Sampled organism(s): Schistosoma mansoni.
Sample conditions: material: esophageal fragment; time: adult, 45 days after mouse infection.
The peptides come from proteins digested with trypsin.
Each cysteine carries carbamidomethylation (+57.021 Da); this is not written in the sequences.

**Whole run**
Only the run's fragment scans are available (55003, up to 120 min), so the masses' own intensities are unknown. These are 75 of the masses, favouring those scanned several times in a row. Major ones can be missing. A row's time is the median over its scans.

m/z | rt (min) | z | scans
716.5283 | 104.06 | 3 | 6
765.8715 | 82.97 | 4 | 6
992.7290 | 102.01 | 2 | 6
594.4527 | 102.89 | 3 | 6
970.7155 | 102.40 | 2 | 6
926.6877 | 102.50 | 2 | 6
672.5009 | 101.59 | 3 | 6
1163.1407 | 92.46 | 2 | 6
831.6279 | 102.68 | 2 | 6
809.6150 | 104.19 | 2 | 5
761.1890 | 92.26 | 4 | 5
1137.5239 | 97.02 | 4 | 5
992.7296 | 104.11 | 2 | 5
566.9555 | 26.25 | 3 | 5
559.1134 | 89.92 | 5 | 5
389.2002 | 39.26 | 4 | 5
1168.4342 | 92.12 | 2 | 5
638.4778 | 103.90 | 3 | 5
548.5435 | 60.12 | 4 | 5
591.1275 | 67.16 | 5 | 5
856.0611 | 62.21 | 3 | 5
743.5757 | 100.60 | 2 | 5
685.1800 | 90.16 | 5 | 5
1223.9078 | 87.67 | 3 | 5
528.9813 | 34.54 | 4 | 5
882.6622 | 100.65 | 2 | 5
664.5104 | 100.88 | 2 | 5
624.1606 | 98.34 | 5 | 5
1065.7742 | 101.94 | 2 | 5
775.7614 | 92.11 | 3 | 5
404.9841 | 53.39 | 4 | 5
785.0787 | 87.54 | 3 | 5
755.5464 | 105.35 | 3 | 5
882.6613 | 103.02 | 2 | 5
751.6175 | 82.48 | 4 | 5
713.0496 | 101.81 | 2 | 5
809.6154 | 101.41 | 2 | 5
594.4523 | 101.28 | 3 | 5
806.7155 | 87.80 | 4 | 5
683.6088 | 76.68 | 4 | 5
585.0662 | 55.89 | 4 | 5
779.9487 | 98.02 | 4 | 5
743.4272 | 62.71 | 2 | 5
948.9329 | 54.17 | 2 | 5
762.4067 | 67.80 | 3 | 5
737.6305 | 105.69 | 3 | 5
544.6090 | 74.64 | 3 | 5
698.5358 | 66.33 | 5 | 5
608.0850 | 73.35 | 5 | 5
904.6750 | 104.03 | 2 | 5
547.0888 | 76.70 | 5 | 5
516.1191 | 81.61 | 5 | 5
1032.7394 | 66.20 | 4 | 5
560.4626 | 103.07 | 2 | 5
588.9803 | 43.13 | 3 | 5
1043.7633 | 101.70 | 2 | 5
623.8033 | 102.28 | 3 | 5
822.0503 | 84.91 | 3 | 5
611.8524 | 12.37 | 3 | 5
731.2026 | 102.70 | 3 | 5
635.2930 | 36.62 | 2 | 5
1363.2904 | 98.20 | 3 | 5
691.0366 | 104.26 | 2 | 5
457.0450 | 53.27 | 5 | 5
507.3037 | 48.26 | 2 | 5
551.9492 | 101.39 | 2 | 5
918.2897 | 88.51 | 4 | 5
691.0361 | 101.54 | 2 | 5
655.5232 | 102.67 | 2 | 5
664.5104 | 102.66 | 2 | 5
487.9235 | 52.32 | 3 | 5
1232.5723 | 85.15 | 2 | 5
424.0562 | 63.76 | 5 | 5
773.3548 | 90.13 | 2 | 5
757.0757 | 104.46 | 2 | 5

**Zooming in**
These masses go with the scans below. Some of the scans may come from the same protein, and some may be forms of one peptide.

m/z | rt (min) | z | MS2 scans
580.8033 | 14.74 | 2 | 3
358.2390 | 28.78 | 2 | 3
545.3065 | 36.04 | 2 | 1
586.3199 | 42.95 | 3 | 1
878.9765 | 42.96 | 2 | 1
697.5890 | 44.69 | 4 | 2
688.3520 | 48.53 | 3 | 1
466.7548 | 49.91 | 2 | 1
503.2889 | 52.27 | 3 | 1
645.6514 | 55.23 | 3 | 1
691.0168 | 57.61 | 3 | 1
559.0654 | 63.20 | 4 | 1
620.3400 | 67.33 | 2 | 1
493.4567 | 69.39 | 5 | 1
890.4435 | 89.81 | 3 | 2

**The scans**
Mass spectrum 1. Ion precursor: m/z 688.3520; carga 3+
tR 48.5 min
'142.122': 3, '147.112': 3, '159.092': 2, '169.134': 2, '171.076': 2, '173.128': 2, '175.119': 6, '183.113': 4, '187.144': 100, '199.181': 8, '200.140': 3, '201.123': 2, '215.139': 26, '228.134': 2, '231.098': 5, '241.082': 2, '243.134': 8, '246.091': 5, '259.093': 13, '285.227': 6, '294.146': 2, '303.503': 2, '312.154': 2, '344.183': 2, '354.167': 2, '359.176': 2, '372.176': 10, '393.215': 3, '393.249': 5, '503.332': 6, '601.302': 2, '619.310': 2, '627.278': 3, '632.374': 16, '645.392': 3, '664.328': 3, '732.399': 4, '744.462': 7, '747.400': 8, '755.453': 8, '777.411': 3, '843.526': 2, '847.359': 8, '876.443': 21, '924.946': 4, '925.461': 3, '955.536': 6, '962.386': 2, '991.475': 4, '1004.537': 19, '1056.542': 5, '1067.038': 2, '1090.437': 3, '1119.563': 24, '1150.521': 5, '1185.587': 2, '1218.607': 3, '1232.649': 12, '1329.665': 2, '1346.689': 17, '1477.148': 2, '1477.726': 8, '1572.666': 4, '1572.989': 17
Labelled peaks:
147.112  y1
503.332  y4
632.374  y5
747.400  y6
876.443  y7
1004.537  y8
1119.563  y9
1232.649  y10
1346.689  y11
1477.726  y12
924.946  y15^2
215.139  b2
344.183  b3
200.140  y3-17^2
1329.665  y11-17
187.144  a2
173.128  int(SL-28)
183.113  int(SL-18)
201.123  int(SL)
228.134  int(NL)
231.098  int(EE-28)
241.082  int(EE-18)
243.134  int(LE)
246.091  int(MN)
259.093  int(EE)
354.167  int(LEE-18)
359.176  int(IMN)
372.176  int(LEE)
Top hit: TLEEIMNLDKEDESLRK - very strong

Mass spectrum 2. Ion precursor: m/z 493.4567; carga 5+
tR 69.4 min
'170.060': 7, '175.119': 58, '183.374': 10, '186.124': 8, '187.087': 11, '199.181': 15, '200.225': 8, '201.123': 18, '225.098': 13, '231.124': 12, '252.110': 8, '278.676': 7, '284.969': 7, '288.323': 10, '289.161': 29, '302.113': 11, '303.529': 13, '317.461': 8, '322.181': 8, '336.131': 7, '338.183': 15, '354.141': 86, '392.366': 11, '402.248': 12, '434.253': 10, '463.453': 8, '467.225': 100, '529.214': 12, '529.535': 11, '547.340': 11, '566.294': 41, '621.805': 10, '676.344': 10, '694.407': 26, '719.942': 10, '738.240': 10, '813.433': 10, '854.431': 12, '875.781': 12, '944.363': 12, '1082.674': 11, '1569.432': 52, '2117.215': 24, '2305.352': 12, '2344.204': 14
Labelled peaks:
175.119  y1
434.253  y3
547.340  y4
694.407  y5
854.431  y6
621.805  y9^2
354.141  b3
467.225  b4
566.294  b5
336.131  b3-18
225.098  int(SH)
252.110  int(HN)
302.113  int(WD)
338.183  int(SHL)
Top hit: [Acetyl]-SSHLVWDLIKHNHCFLMKR - very strong

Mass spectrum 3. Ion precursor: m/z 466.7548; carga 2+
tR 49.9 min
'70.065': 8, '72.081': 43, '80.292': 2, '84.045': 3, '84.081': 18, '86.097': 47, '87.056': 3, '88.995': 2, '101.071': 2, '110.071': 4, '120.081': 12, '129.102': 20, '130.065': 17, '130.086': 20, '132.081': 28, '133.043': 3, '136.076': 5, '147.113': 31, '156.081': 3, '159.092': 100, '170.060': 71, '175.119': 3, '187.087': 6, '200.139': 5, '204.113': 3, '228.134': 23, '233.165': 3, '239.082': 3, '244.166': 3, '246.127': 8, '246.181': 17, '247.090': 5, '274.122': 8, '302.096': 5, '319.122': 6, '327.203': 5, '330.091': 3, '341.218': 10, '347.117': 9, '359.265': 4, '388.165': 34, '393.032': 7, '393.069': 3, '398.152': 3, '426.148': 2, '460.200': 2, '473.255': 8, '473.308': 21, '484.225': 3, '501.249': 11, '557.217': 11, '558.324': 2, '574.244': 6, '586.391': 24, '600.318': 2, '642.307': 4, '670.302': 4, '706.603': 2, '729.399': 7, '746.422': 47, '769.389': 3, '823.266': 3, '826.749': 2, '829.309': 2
Labelled peaks:
147.113  y1
246.181  y2
359.265  y3
473.308  y4
586.391  y5
746.422  y6
347.117  b2
460.200  b3
574.244  b4
129.102  y1-18
130.086  y1-17
729.399  y6-17
557.217  b4-17
670.302  b5-17
319.122  a2
200.139  int(IN-28)
228.134  int(IN)
246.127  int(CI-28)
274.122  int(CI)
327.203  int(NIV)
341.218  int(INI)
388.165  int(CIN)
501.249  int(CINI)
72.081  imm V
84.081  imm K-17
86.097  imm L/I
87.056  imm N
133.043  imm C(cam)
159.092  imm W
Top hit: WCINIVK - very strong

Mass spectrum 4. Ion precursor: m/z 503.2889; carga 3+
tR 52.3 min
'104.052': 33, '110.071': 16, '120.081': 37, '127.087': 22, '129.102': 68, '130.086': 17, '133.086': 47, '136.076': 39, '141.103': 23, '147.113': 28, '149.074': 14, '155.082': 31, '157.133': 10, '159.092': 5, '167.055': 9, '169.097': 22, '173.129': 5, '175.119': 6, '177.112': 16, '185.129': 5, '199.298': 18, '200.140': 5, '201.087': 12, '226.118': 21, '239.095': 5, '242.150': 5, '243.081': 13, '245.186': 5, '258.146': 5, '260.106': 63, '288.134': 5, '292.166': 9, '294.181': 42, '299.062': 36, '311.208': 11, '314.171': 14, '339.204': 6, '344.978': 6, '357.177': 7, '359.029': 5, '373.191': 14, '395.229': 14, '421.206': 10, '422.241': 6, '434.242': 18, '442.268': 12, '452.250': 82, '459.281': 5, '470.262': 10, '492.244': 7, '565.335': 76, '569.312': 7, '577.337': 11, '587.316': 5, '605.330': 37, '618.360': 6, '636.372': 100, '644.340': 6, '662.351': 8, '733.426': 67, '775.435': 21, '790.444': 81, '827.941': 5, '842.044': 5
Labelled peaks:
147.113  y1
294.181  y2
395.229  y3
452.250  y4
565.335  y5
636.372  y6
733.426  y7
790.444  y8
292.166  b2
421.206  b3
492.244  b4
605.330  b5
775.435  b7
129.102  y1-18
130.086  y1-17
434.242  y4-18
618.360  y6-18
587.316  b5-18
577.337  a5
127.087  int(GP-28)
141.103  int(PA-28)
155.082  int(GP)
157.133  int(AL-28)
169.097  int(PA)
185.129  int(AL)
201.087  int(EA)
226.118  int(GPA)
242.150  int(ALG)
258.146  int(KE)
314.171  int(EAL)
339.204  int(LGPA)
442.268  int(KEAL)
120.081  imm F
136.076  imm Y
Top hit: YKEALLGPALGTFK - very strong

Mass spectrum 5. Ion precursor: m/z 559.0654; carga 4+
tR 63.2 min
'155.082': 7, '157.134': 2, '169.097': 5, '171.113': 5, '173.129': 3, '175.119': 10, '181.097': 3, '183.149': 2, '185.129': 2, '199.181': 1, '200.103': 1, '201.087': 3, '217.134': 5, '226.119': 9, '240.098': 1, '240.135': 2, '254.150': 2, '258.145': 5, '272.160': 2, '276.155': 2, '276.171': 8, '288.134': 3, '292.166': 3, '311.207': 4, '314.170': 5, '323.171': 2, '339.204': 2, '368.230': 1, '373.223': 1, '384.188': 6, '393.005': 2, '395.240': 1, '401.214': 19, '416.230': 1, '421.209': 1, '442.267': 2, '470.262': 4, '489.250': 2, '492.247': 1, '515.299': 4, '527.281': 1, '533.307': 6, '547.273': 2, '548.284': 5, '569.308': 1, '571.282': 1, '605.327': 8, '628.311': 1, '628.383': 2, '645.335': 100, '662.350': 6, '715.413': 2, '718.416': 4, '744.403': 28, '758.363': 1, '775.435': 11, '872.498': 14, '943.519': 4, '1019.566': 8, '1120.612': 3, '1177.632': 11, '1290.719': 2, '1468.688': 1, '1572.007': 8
Relative to scan 4, the neutral mass is about 725.39 Da heavier. Shared peaks include that scan's b2, b3, b4, b5 and b7. Moved by the same mass: that scan's y2 to 1019.566 (y8 here), y3 to 1120.612 (y9 here), y4 to 1177.632 (y10 here), y5 to 1290.719 (y11 here).
Labelled peaks:
175.119  y1
401.214  y3
548.284  y4
645.335  y5
323.171  y5^2
744.403  y6
1019.566  y8
1120.612  y9
1177.632  y10
1290.719  y11
292.166  b2
421.209  b3
492.247  b4
605.327  b5
718.416  b6
775.435  b7
943.519  b9
384.188  y3-17
628.311  y5-17
314.170  y5-18^2
155.082  int(GP)
157.134  int(AL-28)
169.097  int(PA)
171.113  int(LG)
185.129  int(AL)
201.087  int(EA)
226.119  int(GPA)
240.135  int(KE-18)
254.150  int(LGT-18)
258.145  int(KE)
272.160  int(LGT)
276.171  int(FK)
339.204  int(LGPA)
442.267  int(KEAL)
Top hit: YKEALLGPALGTFKVPFPER - very strong

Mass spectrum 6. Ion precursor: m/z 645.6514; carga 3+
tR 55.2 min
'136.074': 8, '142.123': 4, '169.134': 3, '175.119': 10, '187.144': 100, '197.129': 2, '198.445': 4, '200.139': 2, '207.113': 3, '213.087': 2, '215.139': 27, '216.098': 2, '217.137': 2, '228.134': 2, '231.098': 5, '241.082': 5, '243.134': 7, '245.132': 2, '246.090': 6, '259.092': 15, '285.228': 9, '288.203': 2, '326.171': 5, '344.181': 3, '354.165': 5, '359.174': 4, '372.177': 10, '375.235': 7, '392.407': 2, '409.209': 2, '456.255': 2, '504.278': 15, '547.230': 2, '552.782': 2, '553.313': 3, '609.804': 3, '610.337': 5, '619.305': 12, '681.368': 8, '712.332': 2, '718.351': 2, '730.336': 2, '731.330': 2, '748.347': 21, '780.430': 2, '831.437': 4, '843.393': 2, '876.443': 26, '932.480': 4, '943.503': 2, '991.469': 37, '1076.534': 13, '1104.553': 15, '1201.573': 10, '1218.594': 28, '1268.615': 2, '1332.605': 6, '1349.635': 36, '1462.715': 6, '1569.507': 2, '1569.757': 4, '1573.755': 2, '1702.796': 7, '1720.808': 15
Compared with scan 1, the neutral mass is about 128.10 Da lighter. Recurring here: scan 1's b2 and b3. Shifted by that mass: scan 1's y4 to 375.235 (y3 here), y5 to 504.278 (y4 here), y6 to 619.305 (y5 here), y7 to 748.347 (y6 here), y8 to 876.443 (y7 here).
Labelled peaks:
175.119  y1
288.203  y2
375.235  y3
504.278  y4
619.305  y5
748.347  y6
876.443  y7
991.469  y8
1104.553  y9
552.782  y9^2
1218.594  y10
609.804  y10^2
1349.635  y11
1462.715  y12
1720.808  y14
215.139  b2
344.181  b3
730.336  y6-18
1201.573  y10-17
1332.605  y11-17
1573.755  y13-18
1702.796  y14-18
197.129  b2-18
326.171  b3-18
187.144  a2
200.139  int(NL-28)
217.137  int(IM-28)
228.134  int(NL)
231.098  int(EE-28)
241.082  int(EE-18)
243.134  int(LE)
245.132  int(IM)
246.090  int(MN)
259.092  int(EE)
354.165  int(LEE-18)
359.174  int(IMN)
372.177  int(LEE)
Top hit: TLEEIMNLDKEDESLR - very strong
Looks chimeric with: SQGSTLEDWIR/2 at m/z 646.32, with b2 216.098, y5 718.351, y6 831.437, y7 932.480, y9 1076.534

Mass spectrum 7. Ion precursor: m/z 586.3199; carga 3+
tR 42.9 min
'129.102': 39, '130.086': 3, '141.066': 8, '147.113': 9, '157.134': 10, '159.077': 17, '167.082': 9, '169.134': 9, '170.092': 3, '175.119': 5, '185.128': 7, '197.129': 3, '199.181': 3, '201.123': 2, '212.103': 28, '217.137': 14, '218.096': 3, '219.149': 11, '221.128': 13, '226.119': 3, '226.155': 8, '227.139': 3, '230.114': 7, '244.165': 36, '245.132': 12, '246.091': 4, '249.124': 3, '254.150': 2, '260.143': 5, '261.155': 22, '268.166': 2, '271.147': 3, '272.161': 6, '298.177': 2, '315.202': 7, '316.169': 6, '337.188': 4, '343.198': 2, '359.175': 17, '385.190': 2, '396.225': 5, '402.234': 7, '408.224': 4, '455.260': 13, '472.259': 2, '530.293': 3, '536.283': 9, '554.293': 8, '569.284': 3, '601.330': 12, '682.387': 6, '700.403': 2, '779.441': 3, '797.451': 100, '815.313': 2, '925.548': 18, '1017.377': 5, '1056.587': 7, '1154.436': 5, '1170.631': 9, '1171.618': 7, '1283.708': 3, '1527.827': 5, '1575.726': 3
Labelled peaks:
147.113  y1
244.165  y2
315.202  y3
402.234  y4
530.293  y5
601.330  y6
700.403  y7
797.451  y8
925.548  y9
1056.587  y10
1170.631  y11
1283.708  y12
1527.827  y14
159.077  b2
230.114  b3
343.198  b4
129.102  y1-18
130.086  y1-17
226.155  y2-18
227.139  y2-17
298.177  y3-17
682.387  y7-18
779.441  y8-18
141.066  b2-18
212.103  b3-18
157.134  int(AL-28)
169.134  int(PV-28)
185.128  int(AL)
197.129  int(PV)
217.137  int(LM-28)
218.096  int(NM-28)
245.132  int(LM)
246.091  int(NM)
254.150  int(SAL-18)
260.143  int(MK)
268.166  int(PVA)
272.161  int(SAL)
316.169  int(ALM)
359.175  int(MLN)
396.225  int(PVAQ)
472.259  int(LMLN)
554.293  int(PVAQSA)
Top hit: ASALMLNMKPVAQSAPK - very strong

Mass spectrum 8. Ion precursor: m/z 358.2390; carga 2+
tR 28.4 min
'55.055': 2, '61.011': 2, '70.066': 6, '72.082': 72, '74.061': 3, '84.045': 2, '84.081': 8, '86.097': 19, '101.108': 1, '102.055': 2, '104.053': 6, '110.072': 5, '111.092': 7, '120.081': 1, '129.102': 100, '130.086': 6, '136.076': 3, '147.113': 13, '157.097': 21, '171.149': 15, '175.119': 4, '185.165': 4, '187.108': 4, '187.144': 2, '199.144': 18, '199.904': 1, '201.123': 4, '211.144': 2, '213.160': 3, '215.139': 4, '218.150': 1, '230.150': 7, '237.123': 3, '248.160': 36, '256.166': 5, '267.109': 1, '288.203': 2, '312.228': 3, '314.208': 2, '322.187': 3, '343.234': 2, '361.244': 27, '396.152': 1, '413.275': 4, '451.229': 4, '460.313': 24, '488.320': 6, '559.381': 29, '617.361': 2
Labelled peaks:
147.113  y1
248.160  y2
361.244  y3
460.313  y4
559.381  y5
157.097  b2
256.166  b3
130.086  y1-17
230.150  y2-18
343.234  y3-18
129.102  a2
171.149  int(VV-28)
185.165  int(VI-28)
187.144  int(IT-28)
199.144  int(VV)
213.160  int(VI)
215.139  int(IT)
312.228  int(VVI)
314.208  int(VIT)
413.275  int(VVIT)
72.082  imm V
74.061  imm T
84.081  imm K-17
86.097  imm L/I
101.108  imm K
Top hit: GVVVITK - very strong

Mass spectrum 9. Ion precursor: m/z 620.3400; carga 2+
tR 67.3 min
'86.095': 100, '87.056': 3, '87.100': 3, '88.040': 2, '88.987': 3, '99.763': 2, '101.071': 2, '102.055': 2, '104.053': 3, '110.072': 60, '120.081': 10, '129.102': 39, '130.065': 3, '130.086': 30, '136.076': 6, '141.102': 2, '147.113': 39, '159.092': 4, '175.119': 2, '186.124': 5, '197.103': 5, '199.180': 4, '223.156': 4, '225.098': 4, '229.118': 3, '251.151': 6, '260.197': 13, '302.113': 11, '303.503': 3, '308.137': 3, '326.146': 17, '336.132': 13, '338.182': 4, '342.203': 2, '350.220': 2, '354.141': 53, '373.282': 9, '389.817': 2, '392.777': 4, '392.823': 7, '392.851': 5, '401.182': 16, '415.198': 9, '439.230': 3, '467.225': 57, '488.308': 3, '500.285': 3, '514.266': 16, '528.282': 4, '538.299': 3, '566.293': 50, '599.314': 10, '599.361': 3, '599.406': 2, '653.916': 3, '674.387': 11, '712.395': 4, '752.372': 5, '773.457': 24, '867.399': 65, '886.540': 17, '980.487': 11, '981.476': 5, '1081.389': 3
Relative to scan 2, the neutral mass is about 1223.58 Da lighter. Shared peaks include that scan's b3, b4 and b5.
Labelled peaks:
147.113  y1
260.197  y2
373.282  y3
488.308  y4
674.387  y5
773.457  y6
886.540  y7
354.141  b3
467.225  b4
566.293  b5
752.372  b6
867.399  b7
980.487  b8
129.102  y1-18
130.086  y1-17
336.132  b3-18
102.055  a1
326.146  a3
439.230  a4
538.299  a5
197.103  int(SH-28)
223.156  int(HL-28)
225.098  int(SH)
229.118  int(DL)
251.151  int(HL)
302.113  int(WD)
338.182  int(SHL)
342.203  int(DLI)
350.220  int(HLV)
401.182  int(VWD)
415.198  int(WDL)
514.266  int(LVWD)
528.282  int(WDLI)
86.095  imm L/I
88.040  imm D
110.072  imm H
159.092  imm W
Top hit: [Acetyl]-SSHLVWDLIK - very strong

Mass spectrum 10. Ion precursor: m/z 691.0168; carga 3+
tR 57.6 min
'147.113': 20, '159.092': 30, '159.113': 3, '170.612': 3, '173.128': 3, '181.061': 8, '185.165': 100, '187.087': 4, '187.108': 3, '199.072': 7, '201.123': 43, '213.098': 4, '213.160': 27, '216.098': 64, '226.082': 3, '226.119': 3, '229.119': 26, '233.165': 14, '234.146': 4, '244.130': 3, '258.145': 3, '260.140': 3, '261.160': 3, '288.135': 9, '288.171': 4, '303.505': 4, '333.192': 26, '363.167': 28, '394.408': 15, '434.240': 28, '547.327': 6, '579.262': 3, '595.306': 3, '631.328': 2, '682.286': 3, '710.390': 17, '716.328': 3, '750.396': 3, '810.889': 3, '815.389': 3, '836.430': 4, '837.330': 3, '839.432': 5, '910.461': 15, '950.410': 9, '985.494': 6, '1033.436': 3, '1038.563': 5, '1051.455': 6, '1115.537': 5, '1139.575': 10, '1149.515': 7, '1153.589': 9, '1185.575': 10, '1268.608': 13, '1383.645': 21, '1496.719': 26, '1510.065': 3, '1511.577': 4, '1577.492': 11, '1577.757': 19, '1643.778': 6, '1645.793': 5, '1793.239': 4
Labelled peaks:
147.113  y1
333.192  y2
434.240  y3
547.327  y4
710.390  y5
839.432  y6
910.461  y7
1038.563  y8
1153.589  y9
1268.608  y10
1383.645  y11
1496.719  y12
1643.778  y13
213.160  b2
810.889  b14-17^2
185.165  a2
159.113  int(VS-28)
187.108  int(VS)
216.098  int(SQ)
233.165  int(FI-28)
244.130  int(DK)
260.140  int(TW-28)
261.160  int(FI)
288.135  int(TW)
363.167  int(SQF)
159.092  imm W
Top hit: IVSQFIDDDKAEYITWK - very strong
Looks chimeric with: DLVESVNQAEGIVHDTESK/3 at m/z 690.67, with b2 229.119, y2 234.146, y5 579.262, y7 815.389, y9 985.494, y11 1185.575

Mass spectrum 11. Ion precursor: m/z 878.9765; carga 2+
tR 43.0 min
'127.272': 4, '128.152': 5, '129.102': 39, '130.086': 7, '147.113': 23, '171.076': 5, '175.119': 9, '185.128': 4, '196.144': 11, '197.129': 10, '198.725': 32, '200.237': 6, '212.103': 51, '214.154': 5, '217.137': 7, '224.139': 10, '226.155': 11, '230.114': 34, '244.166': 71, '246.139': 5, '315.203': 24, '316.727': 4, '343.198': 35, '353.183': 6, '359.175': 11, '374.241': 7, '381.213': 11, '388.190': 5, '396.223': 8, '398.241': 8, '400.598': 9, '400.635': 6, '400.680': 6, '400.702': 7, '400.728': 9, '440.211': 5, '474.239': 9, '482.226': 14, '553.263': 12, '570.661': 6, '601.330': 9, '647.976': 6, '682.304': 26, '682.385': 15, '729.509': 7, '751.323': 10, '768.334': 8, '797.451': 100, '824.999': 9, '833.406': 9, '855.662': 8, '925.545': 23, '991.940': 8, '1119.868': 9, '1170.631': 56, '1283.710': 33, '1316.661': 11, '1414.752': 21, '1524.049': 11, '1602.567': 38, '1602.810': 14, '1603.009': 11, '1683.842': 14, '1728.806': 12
The same neutral mass as scan 7, at another charge and at about the same time. The peaks in common include scan 7's y1, y2, y3, y6, y8, y9, y11 and y12.
Labelled peaks:
147.113  y1
244.166  y2
315.203  y3
601.330  y6
797.451  y8
925.545  y9
1170.631  y11
1283.710  y12
1414.752  y13
230.114  b3
343.198  b4
474.239  b5
129.102  y1-18
130.086  y1-17
226.155  y2-18
682.385  y7-18
212.103  b3-18
185.128  int(AL)
197.129  int(PV)
359.175  int(MLN)
396.223  int(PVAQ)
Top hit: ASALMLNMKPVAQSAPK - very strong

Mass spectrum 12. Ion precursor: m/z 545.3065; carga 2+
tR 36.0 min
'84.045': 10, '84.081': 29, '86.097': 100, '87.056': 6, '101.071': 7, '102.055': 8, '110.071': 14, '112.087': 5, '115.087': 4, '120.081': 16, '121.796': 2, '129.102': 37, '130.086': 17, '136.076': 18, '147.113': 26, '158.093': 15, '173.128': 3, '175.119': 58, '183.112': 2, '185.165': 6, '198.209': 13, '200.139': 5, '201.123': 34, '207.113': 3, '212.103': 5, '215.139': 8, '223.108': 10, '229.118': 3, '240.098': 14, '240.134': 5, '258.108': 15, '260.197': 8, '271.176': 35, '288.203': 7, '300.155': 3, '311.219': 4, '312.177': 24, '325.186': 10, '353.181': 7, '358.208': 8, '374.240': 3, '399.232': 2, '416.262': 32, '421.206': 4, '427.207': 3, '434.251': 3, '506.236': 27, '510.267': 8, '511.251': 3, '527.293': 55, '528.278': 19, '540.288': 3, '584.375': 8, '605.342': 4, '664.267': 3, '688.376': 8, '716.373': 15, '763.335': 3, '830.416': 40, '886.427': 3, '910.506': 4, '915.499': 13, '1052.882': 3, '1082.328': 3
Labelled peaks:
147.113  y1
260.197  y2
374.240  y3
584.375  y5
506.236  b4
716.373  b6
830.416  b7
129.102  y1-18
130.086  y1-17
207.113  a2
688.376  a6
325.186  int(PLN)
84.081  imm K-17
86.097  imm L/I
87.056  imm N
112.087  imm R-17
120.081  imm F
Top hit: FSRDPLNLK - strong

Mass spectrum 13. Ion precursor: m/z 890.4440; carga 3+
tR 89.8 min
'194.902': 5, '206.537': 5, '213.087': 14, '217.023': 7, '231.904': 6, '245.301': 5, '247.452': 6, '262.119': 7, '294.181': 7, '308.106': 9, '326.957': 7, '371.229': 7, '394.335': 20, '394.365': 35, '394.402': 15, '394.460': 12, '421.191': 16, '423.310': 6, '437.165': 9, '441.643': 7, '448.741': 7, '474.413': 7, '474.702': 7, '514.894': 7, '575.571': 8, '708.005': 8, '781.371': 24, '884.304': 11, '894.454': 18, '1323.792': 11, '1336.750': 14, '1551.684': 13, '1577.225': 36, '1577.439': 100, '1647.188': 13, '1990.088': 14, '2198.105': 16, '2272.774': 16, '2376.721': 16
Labelled peaks:
294.181  y2
781.371  y7
894.454  y8
308.106  b2
421.191  b3
Top hit: FCILVEGQPDIEFNLLGDISDFK - weak

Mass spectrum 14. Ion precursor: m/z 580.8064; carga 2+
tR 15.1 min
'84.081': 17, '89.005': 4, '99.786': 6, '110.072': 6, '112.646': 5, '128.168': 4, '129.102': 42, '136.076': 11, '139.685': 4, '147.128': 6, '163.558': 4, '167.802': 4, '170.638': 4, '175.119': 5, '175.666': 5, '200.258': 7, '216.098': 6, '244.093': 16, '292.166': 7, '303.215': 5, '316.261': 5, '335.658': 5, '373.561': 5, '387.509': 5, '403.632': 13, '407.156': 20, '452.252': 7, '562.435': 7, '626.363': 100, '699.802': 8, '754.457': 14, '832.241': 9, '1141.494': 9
Labelled peaks:
175.119  y1
303.215  y2
626.363  y5
754.457  y6
244.093  b2
407.156  b3
216.098  a2
292.166  int(YK)
452.252  int(KPPE)
84.081  imm K-17
136.076  imm Y
Top hit: NEYKPPEKR - very strong

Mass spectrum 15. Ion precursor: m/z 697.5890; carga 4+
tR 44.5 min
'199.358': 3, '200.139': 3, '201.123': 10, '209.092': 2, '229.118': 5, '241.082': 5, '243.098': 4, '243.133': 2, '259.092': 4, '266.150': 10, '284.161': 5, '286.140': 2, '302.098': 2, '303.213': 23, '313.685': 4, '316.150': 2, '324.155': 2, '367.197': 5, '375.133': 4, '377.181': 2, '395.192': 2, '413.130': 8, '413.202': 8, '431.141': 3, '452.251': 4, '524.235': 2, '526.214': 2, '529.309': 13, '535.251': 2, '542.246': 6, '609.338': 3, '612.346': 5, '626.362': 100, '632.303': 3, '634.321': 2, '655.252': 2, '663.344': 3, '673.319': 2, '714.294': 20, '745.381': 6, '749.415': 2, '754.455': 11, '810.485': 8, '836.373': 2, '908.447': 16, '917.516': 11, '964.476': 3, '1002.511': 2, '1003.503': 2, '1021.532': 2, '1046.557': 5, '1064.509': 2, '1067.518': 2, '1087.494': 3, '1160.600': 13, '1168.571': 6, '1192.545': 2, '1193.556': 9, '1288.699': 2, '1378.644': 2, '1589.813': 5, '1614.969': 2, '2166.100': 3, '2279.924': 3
Relative to scan 14, the neutral mass is about 1626.73 Da heavier. Shared peaks include scan 14's y2, y5 and y6.
Labelled peaks:
303.213  y2
529.309  y4
626.362  y5
313.685  y5^2
754.455  y6
917.516  y7
1046.557  y8
1160.600  y9
1288.699  y10
1589.813  y13
1002.511  y17^2
243.098  b2
609.338  y5-17
201.123  int(VE-28)
229.118  int(VE)
241.082  int(EE-18)
243.133  int(LE)
259.092  int(EE)
266.150  int(PSV-18)
284.161  int(PSV)
286.140  int(GDL)
302.098  int(EGD)
316.150  int(SVE)
324.155  int(PPE)
413.202  int(EPSV)
431.141  int(EEGD)
452.251  int(KPPE)
535.251  int(KNEY)
542.246  int(PSVEE)
Top hit: [Acetyl]-AEPSVEEGDLESDVKNEYKPPEKR - strong

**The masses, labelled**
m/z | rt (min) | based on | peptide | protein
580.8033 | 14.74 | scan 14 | NEYKPPEKR | Rho GDP-dissociation inhibitor-related (G4VK76)
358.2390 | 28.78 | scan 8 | GVVVITK | Large ribosomal subunit protein eL28 (G4VSC8)
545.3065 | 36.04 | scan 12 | FSRDPLNLK | Large ribosomal subunit protein eL28 (G4VSC8)
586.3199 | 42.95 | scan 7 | ASALMLNMKPVAQSAPK | Large ribosomal subunit protein eL28 (G4VSC8)
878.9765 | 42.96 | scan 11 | ASALMLNMKPVAQSAPK | Large ribosomal subunit protein eL28 (G4VSC8)
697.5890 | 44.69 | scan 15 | [Acetyl]-AEPSVEEGDLESDVKNEYKPPEKR | Rho GDP-dissociation inhibitor-related (G4VK76)
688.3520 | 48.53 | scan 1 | TLEEIMNLDKEDESLRK | Rho GDP-dissociation inhibitor-related (G4VK76)
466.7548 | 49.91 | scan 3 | WCINIVK | Rho GDP-dissociation inhibitor-related (G4VK76)
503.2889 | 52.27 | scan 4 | YKEALLGPALGTFK | Rho GDP-dissociation inhibitor-related (G4VK76)
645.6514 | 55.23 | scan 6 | TLEEIMNLDKEDESLR | Rho GDP-dissociation inhibitor-related (G4VK76)
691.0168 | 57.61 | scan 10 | IVSQFIDDDKAEYITWK | Rho GDP-dissociation inhibitor-related (G4VK76)
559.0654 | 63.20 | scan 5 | YKEALLGPALGTFKVPFPER | Rho GDP-dissociation inhibitor-related (G4VK76)
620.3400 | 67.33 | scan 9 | [Acetyl]-SSHLVWDLIK | Large ribosomal subunit protein eL28 (G4VSC8)
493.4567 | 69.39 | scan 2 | [Acetyl]-SSHLVWDLIKHNHCFLMKR | Large ribosomal subunit protein eL28 (G4VSC8)
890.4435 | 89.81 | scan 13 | FCILVEGQPDIEFNLLGDISDFK (uncertain) | Rho GDP-dissociation inhibitor-related (G4VK76), if the peptide is right

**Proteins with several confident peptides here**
- Scans 1, 3, 4, 5, 6, 10, 14 and 15: 8 peptides of Rho GDP-dissociation inhibitor-related (G4VK76). These scans cover residues 2-62 and 172-195 of its 200 residues. Scan 13 may belong here too.
- Scans 2, 7, 8, 9, 11 and 12: 5 peptides of Large ribosomal subunit protein eL28 (G4VSC8). These scans cover residues 2-20, 25-33, 59-65 and 114-130 of its 134 residues.